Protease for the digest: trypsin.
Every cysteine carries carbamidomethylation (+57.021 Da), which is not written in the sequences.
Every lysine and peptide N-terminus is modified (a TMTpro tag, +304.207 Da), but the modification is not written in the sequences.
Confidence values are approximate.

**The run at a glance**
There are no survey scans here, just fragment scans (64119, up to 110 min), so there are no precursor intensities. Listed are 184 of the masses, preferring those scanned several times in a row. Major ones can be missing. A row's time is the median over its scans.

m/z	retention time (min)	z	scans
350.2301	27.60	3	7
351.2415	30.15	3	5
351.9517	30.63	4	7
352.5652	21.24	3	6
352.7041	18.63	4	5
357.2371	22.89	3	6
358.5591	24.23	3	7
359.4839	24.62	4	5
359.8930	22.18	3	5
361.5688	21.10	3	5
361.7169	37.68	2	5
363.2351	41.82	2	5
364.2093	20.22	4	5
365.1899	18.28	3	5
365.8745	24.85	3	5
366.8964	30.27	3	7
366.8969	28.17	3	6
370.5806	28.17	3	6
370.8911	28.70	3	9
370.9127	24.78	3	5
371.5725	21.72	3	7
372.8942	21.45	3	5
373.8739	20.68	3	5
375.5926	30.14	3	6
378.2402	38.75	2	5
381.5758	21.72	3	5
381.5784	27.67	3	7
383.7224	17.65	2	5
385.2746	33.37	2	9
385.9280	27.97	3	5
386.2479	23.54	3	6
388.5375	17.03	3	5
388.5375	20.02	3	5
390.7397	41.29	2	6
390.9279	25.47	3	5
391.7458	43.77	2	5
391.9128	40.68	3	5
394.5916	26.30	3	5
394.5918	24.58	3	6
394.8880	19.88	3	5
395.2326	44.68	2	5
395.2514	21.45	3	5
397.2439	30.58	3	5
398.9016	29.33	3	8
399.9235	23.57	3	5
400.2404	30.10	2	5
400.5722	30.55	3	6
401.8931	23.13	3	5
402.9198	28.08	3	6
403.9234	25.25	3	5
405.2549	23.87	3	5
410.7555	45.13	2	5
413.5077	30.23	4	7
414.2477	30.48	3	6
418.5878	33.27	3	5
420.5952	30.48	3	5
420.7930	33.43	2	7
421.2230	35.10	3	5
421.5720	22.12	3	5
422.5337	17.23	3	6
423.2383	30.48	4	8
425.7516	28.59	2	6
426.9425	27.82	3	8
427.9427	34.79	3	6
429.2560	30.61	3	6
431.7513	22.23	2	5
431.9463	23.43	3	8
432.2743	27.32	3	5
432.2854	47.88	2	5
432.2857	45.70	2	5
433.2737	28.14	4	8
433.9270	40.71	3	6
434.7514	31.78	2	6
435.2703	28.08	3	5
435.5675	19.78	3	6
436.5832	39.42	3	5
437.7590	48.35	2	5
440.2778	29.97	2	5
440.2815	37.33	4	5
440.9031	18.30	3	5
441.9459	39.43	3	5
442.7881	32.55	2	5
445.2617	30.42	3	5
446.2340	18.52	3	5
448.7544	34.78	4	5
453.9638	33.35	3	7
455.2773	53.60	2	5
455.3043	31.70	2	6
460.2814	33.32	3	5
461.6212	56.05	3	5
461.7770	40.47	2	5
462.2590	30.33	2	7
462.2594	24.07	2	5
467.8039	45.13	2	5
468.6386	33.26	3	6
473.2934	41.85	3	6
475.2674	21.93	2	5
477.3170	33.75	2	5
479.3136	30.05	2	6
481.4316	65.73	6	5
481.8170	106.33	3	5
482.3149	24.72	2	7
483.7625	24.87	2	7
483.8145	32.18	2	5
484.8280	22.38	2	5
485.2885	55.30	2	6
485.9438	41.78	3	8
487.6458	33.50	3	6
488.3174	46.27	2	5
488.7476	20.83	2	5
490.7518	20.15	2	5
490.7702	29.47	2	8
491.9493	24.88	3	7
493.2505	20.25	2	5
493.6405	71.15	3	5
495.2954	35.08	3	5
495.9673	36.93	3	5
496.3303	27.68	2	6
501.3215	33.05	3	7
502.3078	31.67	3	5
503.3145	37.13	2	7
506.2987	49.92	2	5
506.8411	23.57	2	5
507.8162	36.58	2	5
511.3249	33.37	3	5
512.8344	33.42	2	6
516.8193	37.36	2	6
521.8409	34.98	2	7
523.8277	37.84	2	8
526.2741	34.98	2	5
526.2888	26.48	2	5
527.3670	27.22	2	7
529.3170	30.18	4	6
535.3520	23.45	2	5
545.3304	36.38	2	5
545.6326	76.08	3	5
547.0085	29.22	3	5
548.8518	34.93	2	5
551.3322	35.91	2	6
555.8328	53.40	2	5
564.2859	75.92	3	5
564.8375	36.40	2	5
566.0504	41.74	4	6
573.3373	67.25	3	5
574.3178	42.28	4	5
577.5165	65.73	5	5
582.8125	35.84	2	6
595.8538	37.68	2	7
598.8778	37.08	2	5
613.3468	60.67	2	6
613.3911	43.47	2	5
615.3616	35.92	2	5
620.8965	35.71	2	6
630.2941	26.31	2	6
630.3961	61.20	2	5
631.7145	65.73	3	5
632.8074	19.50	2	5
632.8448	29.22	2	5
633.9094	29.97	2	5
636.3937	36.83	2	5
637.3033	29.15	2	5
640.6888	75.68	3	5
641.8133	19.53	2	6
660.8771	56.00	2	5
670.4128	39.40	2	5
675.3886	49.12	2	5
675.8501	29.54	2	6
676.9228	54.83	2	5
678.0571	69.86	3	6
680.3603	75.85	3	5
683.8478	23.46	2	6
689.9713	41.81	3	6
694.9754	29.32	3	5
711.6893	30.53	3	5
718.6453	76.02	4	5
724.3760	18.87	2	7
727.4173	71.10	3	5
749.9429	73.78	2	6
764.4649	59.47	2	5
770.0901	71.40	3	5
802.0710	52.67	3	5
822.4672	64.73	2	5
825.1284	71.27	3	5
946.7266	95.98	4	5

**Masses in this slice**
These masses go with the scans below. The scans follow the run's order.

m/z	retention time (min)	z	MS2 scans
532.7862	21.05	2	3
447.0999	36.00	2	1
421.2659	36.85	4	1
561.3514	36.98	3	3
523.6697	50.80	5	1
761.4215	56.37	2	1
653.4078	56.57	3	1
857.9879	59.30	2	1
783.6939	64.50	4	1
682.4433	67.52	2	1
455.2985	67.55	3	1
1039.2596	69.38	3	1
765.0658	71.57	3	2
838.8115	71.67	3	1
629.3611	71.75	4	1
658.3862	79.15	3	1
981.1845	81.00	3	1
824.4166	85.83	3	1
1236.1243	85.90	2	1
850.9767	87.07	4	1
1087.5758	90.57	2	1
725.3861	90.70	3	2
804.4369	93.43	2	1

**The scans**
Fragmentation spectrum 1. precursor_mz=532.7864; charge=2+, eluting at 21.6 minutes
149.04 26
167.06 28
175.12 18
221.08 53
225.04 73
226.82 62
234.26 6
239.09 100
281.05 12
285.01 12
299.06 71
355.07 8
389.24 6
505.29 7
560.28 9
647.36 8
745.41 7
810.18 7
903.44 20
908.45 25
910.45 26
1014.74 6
Likeliest peptide: AEAAQDR
P(correct): 0.50
Lower-ranked matches: other, 0.50
Assignments: y1 = 175.12, b2 = 505.29, y5 = 560.28, b4 = 647.36

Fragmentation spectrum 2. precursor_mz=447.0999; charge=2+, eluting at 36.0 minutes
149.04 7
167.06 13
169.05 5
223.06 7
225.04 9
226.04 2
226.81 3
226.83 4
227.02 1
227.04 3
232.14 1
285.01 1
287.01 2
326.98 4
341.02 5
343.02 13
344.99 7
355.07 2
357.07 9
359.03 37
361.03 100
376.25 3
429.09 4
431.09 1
Likeliest peptide: no confident match

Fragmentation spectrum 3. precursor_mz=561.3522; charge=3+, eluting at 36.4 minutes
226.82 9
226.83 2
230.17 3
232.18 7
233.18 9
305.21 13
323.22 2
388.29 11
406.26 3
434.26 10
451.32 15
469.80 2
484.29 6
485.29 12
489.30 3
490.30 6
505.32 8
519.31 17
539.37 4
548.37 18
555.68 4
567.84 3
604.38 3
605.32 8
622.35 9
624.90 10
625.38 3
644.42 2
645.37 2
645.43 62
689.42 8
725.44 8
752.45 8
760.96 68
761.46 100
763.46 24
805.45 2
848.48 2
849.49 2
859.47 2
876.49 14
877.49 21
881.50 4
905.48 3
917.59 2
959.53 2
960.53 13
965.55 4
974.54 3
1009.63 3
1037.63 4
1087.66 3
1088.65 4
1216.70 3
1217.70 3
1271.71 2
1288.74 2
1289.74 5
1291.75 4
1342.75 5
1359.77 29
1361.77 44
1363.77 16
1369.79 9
Likeliest peptide: EGNKPPK
P(correct): 0.99
Assignments: whole tag = 305.21, y3++ = 323.22, a1 = 406.26, b1 = 434.26, y1 = 451.32, b4++ = 519.31, y4++ = 539.37, y2 = 548.37, precursor-NH3+++ = 555.68, b5++ = 567.84, int(GNK) = 604.38, b3 = 605.32, y6++ = 624.90, y3 = 645.43, a4 = 1009.63, b4 = 1037.63

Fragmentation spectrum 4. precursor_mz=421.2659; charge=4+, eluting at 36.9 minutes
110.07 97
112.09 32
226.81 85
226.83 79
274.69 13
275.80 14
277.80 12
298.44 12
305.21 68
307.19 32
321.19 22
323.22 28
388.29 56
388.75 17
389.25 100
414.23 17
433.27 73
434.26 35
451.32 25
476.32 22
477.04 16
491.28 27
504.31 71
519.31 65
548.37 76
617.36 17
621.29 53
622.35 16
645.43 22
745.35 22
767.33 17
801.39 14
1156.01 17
Same neutral mass as scan 3, at another charge and at about the same time. The peaks in common include scan 3's b1, b4++, y1, y2, y3 and y3++.
Likeliest peptide: EGNKPPK
P(correct): 0.99
Assignments: y2++ = 274.69, whole tag = 305.21, y3++ = 323.22, b1 = 434.26, y1 = 451.32, b2 = 491.28, b4++ = 519.31, y2 = 548.37, y3 = 645.43

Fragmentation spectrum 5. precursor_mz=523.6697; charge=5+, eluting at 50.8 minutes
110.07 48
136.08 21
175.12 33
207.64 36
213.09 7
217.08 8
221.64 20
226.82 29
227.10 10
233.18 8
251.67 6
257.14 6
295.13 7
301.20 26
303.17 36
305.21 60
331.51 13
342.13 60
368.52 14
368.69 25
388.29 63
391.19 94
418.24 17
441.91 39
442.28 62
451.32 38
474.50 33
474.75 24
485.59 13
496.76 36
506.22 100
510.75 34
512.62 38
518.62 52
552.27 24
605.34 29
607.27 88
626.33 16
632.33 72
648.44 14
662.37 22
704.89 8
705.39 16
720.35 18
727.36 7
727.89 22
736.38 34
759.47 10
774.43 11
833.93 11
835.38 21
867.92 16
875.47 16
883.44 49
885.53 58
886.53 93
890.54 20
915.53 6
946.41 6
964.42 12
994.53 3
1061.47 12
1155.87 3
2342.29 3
Likeliest peptide: HYMFHTKPEDLTDSER
P(correct): 0.99
Assignments: imm H = 110.07, imm Y = 136.08, y1 = 175.12, int(TD) = 217.08, b1++ = 221.64, int(PE) = 227.10, y5-H2O++ = 295.13, b2++ = 303.17, whole tag = 305.21, int(PED) = 342.13, b3++ = 368.69, y3 = 391.19, b1 = 442.28, y4 = 506.22, b5++ = 510.75, b7+++ = 518.62, b6-H2O++ = 552.27, b2 = 605.34, y5 = 607.27, b10+++ = 632.33, y6 = 720.35, b3 = 736.38, int(KPED) = 774.43, y7 = 835.38, b4 = 883.44, y8-H2O = 946.41, y8 = 964.42, y9 = 1061.47

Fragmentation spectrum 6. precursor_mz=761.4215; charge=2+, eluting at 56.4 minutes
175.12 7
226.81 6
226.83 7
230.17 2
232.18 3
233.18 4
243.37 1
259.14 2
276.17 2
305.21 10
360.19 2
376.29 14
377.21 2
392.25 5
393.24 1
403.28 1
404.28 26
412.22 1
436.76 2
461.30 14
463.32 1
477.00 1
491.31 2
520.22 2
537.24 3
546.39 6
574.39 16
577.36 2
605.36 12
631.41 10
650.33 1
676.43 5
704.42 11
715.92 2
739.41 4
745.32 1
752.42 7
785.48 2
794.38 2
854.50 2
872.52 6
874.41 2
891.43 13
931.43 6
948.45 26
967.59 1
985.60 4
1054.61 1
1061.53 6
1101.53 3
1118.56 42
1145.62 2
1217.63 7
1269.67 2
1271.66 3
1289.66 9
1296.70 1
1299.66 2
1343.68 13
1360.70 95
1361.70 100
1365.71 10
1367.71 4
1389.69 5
Likeliest peptide: VGIGPGSICTTR
P(correct): 0.99
Assignments: y1 = 175.12, y2-NH3 = 259.14, y2 = 276.17, whole tag = 305.21, y3-NH3 = 360.19, a1 = 376.29, y3 = 377.21, b1 = 404.28, b2 = 461.30, y4-NH3 = 520.22, y4 = 537.24, a3 = 546.39, b3 = 574.39, b4 = 631.41, y5 = 650.33, precursor-H2O++ = 752.42, b6 = 785.48, y7 = 794.38, b7-H2O = 854.50, b7 = 872.52, y8-NH3 = 874.41, y8 = 891.43, y9-NH3 = 931.43, y9 = 948.45, b8-H2O = 967.59, b8 = 985.60, y10 = 1061.53, y11-NH3 = 1101.53, y11 = 1118.56, b9 = 1145.62

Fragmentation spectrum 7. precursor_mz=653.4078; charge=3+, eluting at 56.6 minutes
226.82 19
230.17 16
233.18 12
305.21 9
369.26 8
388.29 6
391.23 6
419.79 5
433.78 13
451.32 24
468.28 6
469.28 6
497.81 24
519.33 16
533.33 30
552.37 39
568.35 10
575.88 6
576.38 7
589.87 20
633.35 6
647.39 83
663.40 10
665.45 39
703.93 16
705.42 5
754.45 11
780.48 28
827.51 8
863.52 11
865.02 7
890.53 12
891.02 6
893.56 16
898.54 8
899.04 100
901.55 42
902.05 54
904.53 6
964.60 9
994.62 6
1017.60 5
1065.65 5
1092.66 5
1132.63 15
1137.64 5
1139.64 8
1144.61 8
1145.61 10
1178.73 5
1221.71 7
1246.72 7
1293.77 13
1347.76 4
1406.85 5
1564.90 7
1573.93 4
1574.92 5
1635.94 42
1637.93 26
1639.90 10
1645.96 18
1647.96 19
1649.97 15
Likeliest peptide: KEQALDITK
P(correct): 0.50
Lower-ranked matches: KEQALDLTK, 0.50
The sequence fits with Ile and with Leu.
Assignments (best match): whole tag = 305.21, b1++ = 369.26, b2++ = 433.78, y1 = 451.32, b3++ = 497.81, b4++ = 533.33, y2 = 552.37, b5++ = 589.87, b6++ = 647.39, y3 = 665.45, b7++ = 703.93, b8++ = 754.45, y4 = 780.48, y5 = 893.56, y6 = 964.60, b3 = 994.62, b4 = 1065.65, y7 = 1092.66, b5 = 1178.73, y8 = 1221.71, b6 = 1293.77, b7 = 1406.85

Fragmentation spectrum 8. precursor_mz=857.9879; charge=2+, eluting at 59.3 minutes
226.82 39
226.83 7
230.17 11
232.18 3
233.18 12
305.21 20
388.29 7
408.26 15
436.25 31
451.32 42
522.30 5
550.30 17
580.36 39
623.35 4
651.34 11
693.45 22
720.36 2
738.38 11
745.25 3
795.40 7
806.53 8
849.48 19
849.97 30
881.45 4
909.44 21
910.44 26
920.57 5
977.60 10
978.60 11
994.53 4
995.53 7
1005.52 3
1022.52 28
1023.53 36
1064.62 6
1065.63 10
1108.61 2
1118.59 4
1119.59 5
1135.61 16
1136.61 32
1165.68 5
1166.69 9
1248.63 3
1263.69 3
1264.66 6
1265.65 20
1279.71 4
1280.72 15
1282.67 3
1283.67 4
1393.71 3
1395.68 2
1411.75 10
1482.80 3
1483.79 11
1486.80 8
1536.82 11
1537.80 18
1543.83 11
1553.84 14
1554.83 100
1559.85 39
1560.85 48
Likeliest peptide: MNTSGNLIEK
P(correct): 0.99
Assignments: whole tag = 305.21, a1 = 408.26, b1 = 436.25, y1 = 451.32, a2 = 522.30, b2 = 550.30, y2 = 580.36, a3 = 623.35, b3 = 651.34, y3 = 693.45, b4-H2O = 720.36, b4 = 738.38, b5 = 795.40, y4 = 806.53, precursor-NH3++ = 849.48, precursor-NH3++ 13C = 849.97, a6 = 881.45, b6 = 909.44, y5 = 920.57, y6 = 977.60, y6 13C = 978.60, a7 = 994.53, b7 = 1022.52, y7 = 1064.62, b8-NH3 = 1118.59, b8-NH3 13C = 1119.59, b8 = 1135.61, y8 = 1165.68, b9 = 1264.66, y9 = 1279.71

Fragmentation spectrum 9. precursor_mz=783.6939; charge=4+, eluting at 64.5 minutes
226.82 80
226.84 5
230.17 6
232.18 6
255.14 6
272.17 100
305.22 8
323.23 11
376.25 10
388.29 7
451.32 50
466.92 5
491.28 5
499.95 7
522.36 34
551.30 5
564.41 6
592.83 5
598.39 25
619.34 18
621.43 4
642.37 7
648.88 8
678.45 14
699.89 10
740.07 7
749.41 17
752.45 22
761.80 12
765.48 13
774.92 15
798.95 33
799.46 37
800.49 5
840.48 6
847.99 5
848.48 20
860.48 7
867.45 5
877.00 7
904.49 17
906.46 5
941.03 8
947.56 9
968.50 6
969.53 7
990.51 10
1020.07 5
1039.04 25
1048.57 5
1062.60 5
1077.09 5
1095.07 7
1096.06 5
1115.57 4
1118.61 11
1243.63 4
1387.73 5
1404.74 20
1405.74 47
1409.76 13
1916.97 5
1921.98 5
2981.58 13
Likeliest peptide: QM[+15.9949]DGKVDVVVGGAGTGGTLSGVAK
P(correct): 0.99
Assignments: whole tag = 305.22, y1 = 451.32, y2 = 522.36, b5++ = 592.83, y3 = 621.43, b6++ = 642.37, y4 = 678.45, b7++ = 699.89, b8++ = 749.41, y5 = 765.48, b9++ = 798.95, b9++ 13C = 799.46, b10++ = 848.48, b11++ = 877.00, b13++ = 941.03, b14++ = 969.53, b15++ = 1020.07, b16++ = 1048.57, b17++ = 1077.09, b18-H2O++ = 1118.61
Probable co-eluting peptide: AQDFTTFK/2 at m/z 783.44, with y2 = 598.39, b3 = 619.34, y4 = 800.49, b5 = 867.45, b6 = 968.50, b7 = 1115.57

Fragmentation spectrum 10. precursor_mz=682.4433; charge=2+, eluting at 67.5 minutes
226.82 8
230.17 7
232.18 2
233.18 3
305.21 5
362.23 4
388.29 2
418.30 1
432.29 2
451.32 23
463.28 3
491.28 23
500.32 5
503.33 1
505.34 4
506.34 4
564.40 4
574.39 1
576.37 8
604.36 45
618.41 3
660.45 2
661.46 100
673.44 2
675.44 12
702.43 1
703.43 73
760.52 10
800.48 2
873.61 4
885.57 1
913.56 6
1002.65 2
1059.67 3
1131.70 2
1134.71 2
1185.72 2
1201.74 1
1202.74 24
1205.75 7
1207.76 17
Likeliest peptide: GELVPLK
P(correct): 0.99
Assignments: whole tag = 305.21, b1 = 362.23, y1 = 451.32, a2 = 463.28, b2 = 491.28, y2 = 564.40, a3 = 576.37, b3 = 604.36, y3 = 661.46, precursor-H2O++ = 673.44, a4 = 675.44, b4 = 703.43, y4 = 760.52, b5 = 800.48, y5 = 873.61, a6 = 885.57, b6 = 913.56, y6 = 1002.65

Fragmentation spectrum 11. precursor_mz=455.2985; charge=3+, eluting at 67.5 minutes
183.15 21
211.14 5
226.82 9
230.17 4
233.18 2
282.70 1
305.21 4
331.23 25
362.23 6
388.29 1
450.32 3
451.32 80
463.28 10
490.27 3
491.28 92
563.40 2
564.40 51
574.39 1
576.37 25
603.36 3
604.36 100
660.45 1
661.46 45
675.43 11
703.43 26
Same neutral mass as scan 10, at another charge and at about the same time. The peaks in common include scan 10's b1, b2, b3, b4, y1, y2 and y3.
Likeliest peptide: GELVPLK
P(correct): 0.98
Assignments: int(PL-CO) = 183.15, int(PL) = 211.14, y2++ = 282.70, whole tag = 305.21, y3++ = 331.23, b1 = 362.23, y1 = 451.32, a2 = 463.28, b2 = 491.28, y2 = 564.40, a3 = 576.37, b3 = 604.36, y3 = 661.46, a4 = 675.43, b4 = 703.43

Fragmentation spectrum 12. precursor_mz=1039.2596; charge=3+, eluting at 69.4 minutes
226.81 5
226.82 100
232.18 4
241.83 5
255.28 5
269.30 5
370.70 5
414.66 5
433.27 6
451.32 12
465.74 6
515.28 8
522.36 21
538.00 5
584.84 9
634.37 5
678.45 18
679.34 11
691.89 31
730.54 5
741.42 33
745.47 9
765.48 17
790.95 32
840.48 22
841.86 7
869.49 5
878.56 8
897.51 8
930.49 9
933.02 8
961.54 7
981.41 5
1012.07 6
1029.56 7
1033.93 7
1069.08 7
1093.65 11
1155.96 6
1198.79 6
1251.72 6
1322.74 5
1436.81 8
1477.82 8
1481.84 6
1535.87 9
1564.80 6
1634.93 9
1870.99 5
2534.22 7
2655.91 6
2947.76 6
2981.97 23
Compared with scan 9, the neutral mass is about 15.99 Da lighter. Shared peaks include scan 9's y1, y2, y4 and y5. Shifted by that mass, divided by the ion's charge: that scan's b5++ to 584.84, b6++ to 634.37, b7++ to 691.89, b8++ to 741.42, b9++ to 790.95.
Likeliest peptide: QMDGKVDVVVGGAGTGGTLSGVAK
P(correct): 0.99
Assignments: b1 = 433.27, y1 = 451.32, y2 = 522.36, b5++ = 584.84, b6++ = 634.37, y4 = 678.45, b3 = 679.34, b7++ = 691.89, b8++ = 741.42, y5 = 765.48, b9++ = 790.95, b10++ = 840.48, y6 = 878.56, b12++ = 897.51, b13++ = 933.02, b14++ = 961.54, b15++ = 1012.07, b17++ = 1069.08, y9 = 1093.65, y11 = 1251.72, y14 = 1436.81, b8 = 1481.84, y15 = 1535.87, y16 = 1634.93

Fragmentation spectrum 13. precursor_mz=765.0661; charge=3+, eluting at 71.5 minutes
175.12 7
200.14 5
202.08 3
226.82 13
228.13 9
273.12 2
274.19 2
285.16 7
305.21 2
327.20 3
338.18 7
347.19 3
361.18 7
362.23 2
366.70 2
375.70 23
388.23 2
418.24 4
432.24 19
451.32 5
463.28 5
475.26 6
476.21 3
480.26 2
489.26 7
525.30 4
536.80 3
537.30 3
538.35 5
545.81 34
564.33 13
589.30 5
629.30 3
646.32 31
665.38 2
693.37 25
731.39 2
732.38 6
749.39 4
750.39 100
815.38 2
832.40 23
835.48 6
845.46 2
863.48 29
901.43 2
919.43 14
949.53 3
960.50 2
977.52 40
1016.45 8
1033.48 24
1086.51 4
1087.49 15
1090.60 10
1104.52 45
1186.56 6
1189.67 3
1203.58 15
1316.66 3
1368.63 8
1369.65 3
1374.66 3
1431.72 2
Likeliest peptide: GTTEGINLVANSWGNSNVR
P(correct): 0.99
Assignments: y1 = 175.12, int(IN-CO) = 200.14, int(NS) = 202.08, int(IN) = 228.13, int(ANS) = 273.12, y2 = 274.19, int(GIN) = 285.16, whole tag = 305.21, int(NLV) = 327.20, b1 = 362.23, y3 = 388.23, b2 = 463.28, y4 = 475.26, b3 = 564.33, y5 = 589.30, y6-NH3 = 629.30, y6 = 646.32, a4 = 665.38, b4 = 693.37, b5-H2O = 732.38, b5 = 750.39, y7-NH3 = 815.38, y7 = 832.40, a6 = 835.48, b6-H2O = 845.46, b6 = 863.48, y8-H2O = 901.43, y8 = 919.43, a7 = 949.53, b7-NH3 = 960.50, b7 = 977.52, y9-NH3 = 1016.45, y9 = 1033.48, y10-H2O = 1086.51, y10-NH3 = 1087.49, b8 = 1090.60, y10 = 1104.52, y11-NH3 = 1186.56, b9 = 1189.67, y11 = 1203.58, y12 = 1316.66

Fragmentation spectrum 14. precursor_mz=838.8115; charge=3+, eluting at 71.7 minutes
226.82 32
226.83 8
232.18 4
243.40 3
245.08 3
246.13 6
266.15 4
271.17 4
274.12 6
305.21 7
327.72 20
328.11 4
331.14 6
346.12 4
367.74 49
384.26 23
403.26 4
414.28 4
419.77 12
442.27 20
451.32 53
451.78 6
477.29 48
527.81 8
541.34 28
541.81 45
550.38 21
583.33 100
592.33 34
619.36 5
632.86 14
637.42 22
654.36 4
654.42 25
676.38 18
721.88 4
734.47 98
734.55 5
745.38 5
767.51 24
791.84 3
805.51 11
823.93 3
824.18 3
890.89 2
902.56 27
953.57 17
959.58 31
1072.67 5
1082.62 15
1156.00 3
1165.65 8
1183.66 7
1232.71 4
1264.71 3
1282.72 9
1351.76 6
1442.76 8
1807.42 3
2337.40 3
Likeliest peptide: HVLLADETVCIGPAPSVK
P(correct): 0.99
Assignments: int(DE) = 245.08, int(CI-CO) = 246.13, int(PAP) = 266.15, b2++ = 271.17, int(CI) = 274.12, whole tag = 305.21, b3++ = 327.72, int(DET-H2O) = 328.11, int(CIG) = 331.14, int(DET) = 346.12, y4++ = 367.74, b4++ = 384.26, y5++ = 403.26, a1 = 414.28, b5++ = 419.77, b1 = 442.27, y1 = 451.32, y6++ = 451.78, b6++ = 477.29, b2 = 541.34, b7++ = 541.81, y2 = 550.38, b8-H2O++ = 583.33, b8++ = 592.33, b9-H2O++ = 632.86, y3 = 637.42, b3 = 654.42, b10++ = 721.88, y4 = 734.47, b4 = 767.51, y5 = 805.51, y6 = 902.56, b6 = 953.57, y7 = 959.58, y8 = 1072.67, b7 = 1082.62, b8-H2O = 1165.65, b8 = 1183.66, b9-H2O = 1264.71, b9 = 1282.72, b10 = 1442.76

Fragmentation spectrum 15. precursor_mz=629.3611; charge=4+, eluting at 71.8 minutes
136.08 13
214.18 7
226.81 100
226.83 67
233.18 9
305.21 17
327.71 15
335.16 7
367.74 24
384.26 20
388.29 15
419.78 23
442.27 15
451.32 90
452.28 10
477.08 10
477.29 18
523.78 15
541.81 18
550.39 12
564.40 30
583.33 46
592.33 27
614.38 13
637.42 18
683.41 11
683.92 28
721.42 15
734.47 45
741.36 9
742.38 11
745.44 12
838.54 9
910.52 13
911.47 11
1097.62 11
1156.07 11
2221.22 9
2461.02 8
The same neutral mass as scan 14, at another charge and at about the same time. Recurring here: that scan's b6++, b7++, b8++, y1, y2, y3, y4 and y4++.
Likeliest peptide: HVLLADETVCIGPAPSVK
P(correct): 0.99
Assignments: whole tag = 305.21, b3++ = 327.71, y4++ = 367.74, b4++ = 384.26, b5++ = 419.78, b1 = 442.27, y1 = 451.32, b6++ = 477.29, b7++ = 541.81, y2 = 550.39, b8-H2O++ = 583.33, b8++ = 592.33, y3 = 637.42, y4 = 734.47, b5 = 838.54

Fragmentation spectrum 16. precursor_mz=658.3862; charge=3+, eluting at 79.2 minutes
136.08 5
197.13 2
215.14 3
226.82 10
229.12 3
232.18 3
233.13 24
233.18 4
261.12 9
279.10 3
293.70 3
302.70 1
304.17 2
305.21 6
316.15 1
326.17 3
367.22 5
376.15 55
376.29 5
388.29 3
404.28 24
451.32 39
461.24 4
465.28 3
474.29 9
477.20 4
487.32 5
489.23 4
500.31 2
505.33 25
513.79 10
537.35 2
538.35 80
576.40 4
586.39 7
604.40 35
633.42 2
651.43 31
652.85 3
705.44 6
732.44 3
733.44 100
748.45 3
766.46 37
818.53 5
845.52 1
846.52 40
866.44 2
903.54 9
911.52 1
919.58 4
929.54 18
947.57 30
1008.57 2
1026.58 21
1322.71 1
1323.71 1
Likeliest peptide: VTVELTPYDLSK
P(correct): 0.99
Assignments: imm Y = 136.08, int(LT-H2O) = 197.13, int(LT) = 215.14, int(VE) = 229.12, int(PY-CO) = 233.13, int(PY) = 261.12, int(YD) = 279.10, whole tag = 305.21, int(DLS) = 316.15, int(PYD) = 376.15, a1 = 376.29, b1 = 404.28, y1 = 451.32, int(TPYD) = 477.20, b2-H2O = 487.32, int(PYDL) = 489.23, b2 = 505.33, y6++ = 513.79, y2 = 538.35, a3 = 576.40, b3-H2O = 586.39, b3 = 604.40, y3-H2O = 633.42, y3 = 651.43, a4 = 705.44, b4 = 733.44, y4-H2O = 748.45, y4 = 766.46, a5 = 818.53, b5 = 846.52, a6 = 919.58, b6 = 947.57, y6-H2O = 1008.57, y6 = 1026.58, b9 = 1322.71, b9 13C = 1323.71

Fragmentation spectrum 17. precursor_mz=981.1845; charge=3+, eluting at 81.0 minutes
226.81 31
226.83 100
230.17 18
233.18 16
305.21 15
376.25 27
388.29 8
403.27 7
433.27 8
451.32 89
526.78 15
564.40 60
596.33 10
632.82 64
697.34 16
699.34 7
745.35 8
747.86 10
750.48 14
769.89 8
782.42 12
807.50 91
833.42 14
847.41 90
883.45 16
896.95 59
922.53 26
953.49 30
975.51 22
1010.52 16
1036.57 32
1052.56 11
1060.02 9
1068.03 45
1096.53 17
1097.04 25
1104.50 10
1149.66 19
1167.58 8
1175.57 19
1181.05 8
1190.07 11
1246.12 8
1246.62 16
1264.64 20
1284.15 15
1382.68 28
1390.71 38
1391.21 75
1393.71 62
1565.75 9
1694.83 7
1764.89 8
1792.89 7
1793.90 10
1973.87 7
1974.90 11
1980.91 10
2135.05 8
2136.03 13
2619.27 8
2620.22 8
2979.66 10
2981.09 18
Likeliest peptide: AGYWNRPDETAQVLNDGWLK
P(correct): 0.99
Assignments: whole tag = 305.21, b1 = 376.25, b2 = 433.27, y1 = 451.32, b6++ = 526.78, y2 = 564.40, b3 = 596.33, b8++ = 632.82, b9++ = 697.34, b10++ = 747.86, y3 = 750.48, b4 = 782.42, y4 = 807.50, b12++ = 847.41, b13++ = 896.95, y5 = 922.53, b14++ = 953.49, precursor-NH3+++ = 975.51, b15++ = 1010.52, y6 = 1036.57, b6 = 1052.56, b16++ = 1068.03, b17++ = 1096.53, b17++ 13C = 1097.04, y7 = 1149.66, b18-NH3++ = 1181.05, b19++ = 1246.12, b8-H2O = 1246.62, b8 = 1264.64, a13 = 1764.89, b13 = 1792.89, b13 13C = 1793.90, b16 = 2135.05, b16 13C = 2136.03

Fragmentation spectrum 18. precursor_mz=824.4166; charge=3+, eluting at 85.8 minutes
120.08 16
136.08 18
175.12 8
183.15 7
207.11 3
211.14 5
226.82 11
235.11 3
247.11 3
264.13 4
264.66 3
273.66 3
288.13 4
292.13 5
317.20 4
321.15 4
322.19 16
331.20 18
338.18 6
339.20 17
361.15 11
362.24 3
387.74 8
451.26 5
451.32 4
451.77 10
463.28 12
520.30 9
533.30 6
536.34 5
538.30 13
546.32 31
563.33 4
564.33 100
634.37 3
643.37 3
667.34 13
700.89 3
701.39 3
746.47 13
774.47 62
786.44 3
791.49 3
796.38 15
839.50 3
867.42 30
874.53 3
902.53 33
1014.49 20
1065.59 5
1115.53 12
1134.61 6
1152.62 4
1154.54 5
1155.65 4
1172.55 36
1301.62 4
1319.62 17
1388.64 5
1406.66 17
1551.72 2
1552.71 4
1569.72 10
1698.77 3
Likeliest peptide: GTTPIQYSFGTFAEESLYR
P(correct): 0.99
Assignments: imm F = 120.08, imm Y = 136.08, y1 = 175.12, int(PI-CO) = 183.15, int(SF-CO) = 207.11, int(PI) = 211.14, int(SF) = 235.11, int(QY-CO) = 264.13, int(QY) = 292.13, y2-NH3 = 321.15, y2 = 338.18, int(PIQ) = 339.20, b1 = 362.24, y3 = 451.26, b2 = 463.28, a3 = 536.34, y4 = 538.30, b3-H2O = 546.32, b3 = 564.33, b4-H2O = 643.37, y5 = 667.34, a5 = 746.47, b5 = 774.47, y6 = 796.38, y7 = 867.42, a6 = 874.53, b6 = 902.53, y8 = 1014.49, b7 = 1065.59, y9 = 1115.53, b8-H2O = 1134.61, b8 = 1152.62, y10-H2O = 1154.54, y10 = 1172.55, y11-H2O = 1301.62, y11 = 1319.62, y12-H2O = 1388.64, y12 = 1406.66, y13-H2O = 1551.72, y13 = 1569.72

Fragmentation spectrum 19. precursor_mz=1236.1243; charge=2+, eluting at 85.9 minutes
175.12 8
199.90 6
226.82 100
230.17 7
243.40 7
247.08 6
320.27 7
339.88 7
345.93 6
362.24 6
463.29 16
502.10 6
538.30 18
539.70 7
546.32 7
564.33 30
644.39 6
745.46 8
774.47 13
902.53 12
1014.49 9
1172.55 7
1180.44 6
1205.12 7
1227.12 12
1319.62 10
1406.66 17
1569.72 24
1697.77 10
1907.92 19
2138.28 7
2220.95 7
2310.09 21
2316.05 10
Same neutral mass as scan 18, at another charge and at about the same time. Shared peaks include scan 18's b6, y1, y4, y8, y10, y11, y12 and y13.
Likeliest peptide: GTTPIQYSFGTFAEESLYR
P(correct): 0.99
Assignments: y1 = 175.12, b1 = 362.24, b2 = 463.29, y4 = 538.30, b3-H2O = 546.32, b3 = 564.33, b5 = 774.47, b6 = 902.53, y8 = 1014.49, y10 = 1172.55, precursor-H2O++ = 1227.12, y11 = 1319.62, y12 = 1406.66, y13 = 1569.72, y14 = 1697.77, y16 = 1907.92

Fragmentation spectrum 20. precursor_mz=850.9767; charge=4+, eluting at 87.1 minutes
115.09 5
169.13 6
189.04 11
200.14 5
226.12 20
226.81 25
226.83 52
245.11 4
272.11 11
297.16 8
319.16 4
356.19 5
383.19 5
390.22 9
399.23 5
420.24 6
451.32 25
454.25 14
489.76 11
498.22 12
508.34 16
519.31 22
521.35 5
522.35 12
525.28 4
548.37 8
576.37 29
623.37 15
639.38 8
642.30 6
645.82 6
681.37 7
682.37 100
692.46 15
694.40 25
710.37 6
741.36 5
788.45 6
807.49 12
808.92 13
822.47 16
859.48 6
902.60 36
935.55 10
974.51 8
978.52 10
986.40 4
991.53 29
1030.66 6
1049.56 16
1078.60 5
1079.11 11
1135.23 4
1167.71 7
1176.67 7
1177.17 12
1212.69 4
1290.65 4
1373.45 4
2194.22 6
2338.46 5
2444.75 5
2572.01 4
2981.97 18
Likeliest peptide: DVYPQAAPVADDVLVTFQHQPIGLAK
P(correct): 0.90
Assignments: int(PQA) = 297.16, int(PVAD) = 383.19, b1 = 420.24, y1 = 451.32, int(PVADD) = 498.22, b2 = 519.31, y2 = 522.35, b3 = 682.37, y4 = 692.46, y6 = 902.60, b6 = 978.52, y7 = 1030.66, b7 = 1049.56, y17++ = 1078.60, y17++ 13C = 1079.11, y8 = 1167.71, y19++ = 1176.67, y19++ 13C = 1177.17

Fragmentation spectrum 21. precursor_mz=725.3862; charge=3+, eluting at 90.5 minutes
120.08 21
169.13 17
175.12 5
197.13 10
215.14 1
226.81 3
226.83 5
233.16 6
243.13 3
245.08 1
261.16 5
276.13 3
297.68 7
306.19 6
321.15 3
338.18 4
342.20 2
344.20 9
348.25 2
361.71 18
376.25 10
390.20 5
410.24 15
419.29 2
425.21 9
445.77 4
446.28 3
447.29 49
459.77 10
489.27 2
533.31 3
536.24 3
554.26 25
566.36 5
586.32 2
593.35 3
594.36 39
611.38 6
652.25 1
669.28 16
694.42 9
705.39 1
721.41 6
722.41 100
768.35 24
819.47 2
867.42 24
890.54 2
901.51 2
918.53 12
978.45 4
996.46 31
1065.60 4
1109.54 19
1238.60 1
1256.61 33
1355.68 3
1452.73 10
Likeliest peptide: AAFQPVFLEVVDESYR
P(correct): 0.99
Assignments: imm F = 120.08, int(PV-CO) = 169.13, y1 = 175.12, int(PV) = 197.13, int(LE-CO) = 215.14, int(FL-CO) = 233.16, int(LE) = 243.13, int(DE) = 245.08, int(FL) = 261.16, int(FQ) = 276.13, y2-NH3 = 321.15, y2 = 338.18, int(LEV) = 342.20, int(PVF) = 344.20, a1 = 348.25, b1 = 376.25, int(FLE) = 390.20, a2 = 419.29, y3 = 425.21, b2 = 447.29, int(VFLE) = 489.27, y4-H2O = 536.24, y4 = 554.26, a3 = 566.36, int(PVFLE) = 586.32, b3 = 594.36, y5-NH3 = 652.25, y5 = 669.28, a4 = 694.42, b4-NH3 = 705.39, b4 = 722.41, y6 = 768.35, b5 = 819.47, y7 = 867.42, a6 = 890.54, b6-NH3 = 901.51, b6 = 918.53, y8-H2O = 978.45, y8 = 996.46, b7 = 1065.60, y9 = 1109.54, y10-H2O = 1238.60, y10 = 1256.61, y11 = 1355.68, y12 = 1452.73

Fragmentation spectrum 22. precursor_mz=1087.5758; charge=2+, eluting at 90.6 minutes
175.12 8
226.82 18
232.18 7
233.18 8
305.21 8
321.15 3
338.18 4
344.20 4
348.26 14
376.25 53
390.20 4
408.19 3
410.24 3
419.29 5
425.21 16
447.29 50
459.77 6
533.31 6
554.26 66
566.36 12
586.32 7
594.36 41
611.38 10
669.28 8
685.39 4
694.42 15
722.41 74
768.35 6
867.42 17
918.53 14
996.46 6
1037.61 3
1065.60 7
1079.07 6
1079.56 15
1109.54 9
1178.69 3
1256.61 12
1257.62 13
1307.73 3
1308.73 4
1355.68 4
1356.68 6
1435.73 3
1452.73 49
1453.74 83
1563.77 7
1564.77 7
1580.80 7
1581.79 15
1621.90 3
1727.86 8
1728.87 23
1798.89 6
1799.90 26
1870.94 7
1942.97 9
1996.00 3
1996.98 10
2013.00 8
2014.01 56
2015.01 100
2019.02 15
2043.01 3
The same neutral mass as scan 21, at another charge and at about the same time. Recurring here: that scan's y5, y6, y7, y8, y9, y10, y11 and y12.
Likeliest peptide: AAFQPVFLEVVDESYR
P(correct): 0.99
Assignments: y1 = 175.12, whole tag = 305.21, y2-NH3 = 321.15, y2 = 338.18, int(PVF) = 344.20, a1 = 348.26, b1 = 376.25, int(FLE) = 390.20, y3-NH3 = 408.19, a2 = 419.29, y3 = 425.21, b2 = 447.29, y4 = 554.26, a3 = 566.36, int(PVFLE) = 586.32, b3 = 594.36, y5 = 669.28, int(PVFLEV) = 685.39, a4 = 694.42, b4 = 722.41, y6 = 768.35, y7 = 867.42, b6 = 918.53, y8 = 996.46, a7 = 1037.61, b7 = 1065.60, y9 = 1109.54, b8 = 1178.69, y10 = 1256.61, y10 13C = 1257.62, b9 = 1307.73, b9 13C = 1308.73, y11 = 1355.68, y12 = 1452.73, y12 13C = 1453.74, y13-NH3 = 1563.77, y13-NH3 13C = 1564.77, y13 = 1580.80, y14 = 1727.86, y15 = 1798.89

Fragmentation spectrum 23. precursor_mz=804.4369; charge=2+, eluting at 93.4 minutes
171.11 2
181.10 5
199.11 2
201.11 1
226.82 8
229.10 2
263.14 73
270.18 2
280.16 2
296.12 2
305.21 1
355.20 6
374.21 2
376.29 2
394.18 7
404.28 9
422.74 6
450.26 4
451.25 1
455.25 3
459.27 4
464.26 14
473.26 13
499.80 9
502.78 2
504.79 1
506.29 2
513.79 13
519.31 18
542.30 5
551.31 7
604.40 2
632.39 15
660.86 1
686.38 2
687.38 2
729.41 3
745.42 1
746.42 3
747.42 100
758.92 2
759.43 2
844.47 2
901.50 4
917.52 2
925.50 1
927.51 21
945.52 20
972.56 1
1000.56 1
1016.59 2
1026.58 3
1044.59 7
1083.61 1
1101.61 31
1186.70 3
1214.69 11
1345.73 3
Likeliest peptide: VDIDPTVGLMPF
P(correct): 0.99
Assignments: int(GL) = 171.11, int(PT-H2O) = 181.10, int(PT) = 199.11, int(MP-CO) = 201.11, int(MP) = 229.10, y2 = 263.14, int(VGL) = 270.18, whole tag = 305.21, int(PTVG) = 355.20, a1 = 376.29, y3 = 394.18, b1 = 404.28, b2 = 519.31, a3 = 604.40, b3 = 632.39, b4-H2O = 729.41, b4 = 747.42, b5 = 844.47, a6 = 917.52, b6-H2O = 927.51, b6 = 945.52, a7 = 1016.59, b7-H2O = 1026.58, b7 = 1044.59, b8-H2O = 1083.61, b8 = 1101.61, a9 = 1186.70, b9 = 1214.69, b10 = 1345.73

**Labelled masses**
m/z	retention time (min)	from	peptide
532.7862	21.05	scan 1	AEAAQDR (uncertain)
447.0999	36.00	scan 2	unassigned
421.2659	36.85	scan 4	EGNKPPK
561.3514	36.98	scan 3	EGNKPPK
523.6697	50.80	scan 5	HYMFHTKPEDLTDSER
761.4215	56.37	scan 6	VGIGPGSICTTR
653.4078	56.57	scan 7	KEQALDITK (I or L uncertain)
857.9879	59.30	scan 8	MNTSGNLIEK
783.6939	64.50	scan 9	QM[+15.9949]DGKVDVVVGGAGTGGTLSGVAK
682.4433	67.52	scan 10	GELVPLK
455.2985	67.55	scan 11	GELVPLK
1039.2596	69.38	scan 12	QMDGKVDVVVGGAGTGGTLSGVAK
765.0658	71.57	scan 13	GTTEGINLVANSWGNSNVR
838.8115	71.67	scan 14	HVLLADETVCIGPAPSVK
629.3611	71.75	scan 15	HVLLADETVCIGPAPSVK
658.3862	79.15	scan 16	VTVELTPYDLSK
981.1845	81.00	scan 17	AGYWNRPDETAQVLNDGWLK
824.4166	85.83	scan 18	GTTPIQYSFGTFAEESLYR
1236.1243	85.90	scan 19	GTTPIQYSFGTFAEESLYR
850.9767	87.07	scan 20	DVYPQAAPVADDVLVTFQHQPIGLAK
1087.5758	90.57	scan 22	AAFQPVFLEVVDESYR
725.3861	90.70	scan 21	AAFQPVFLEVVDESYR
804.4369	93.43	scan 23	VDIDPTVGLMPF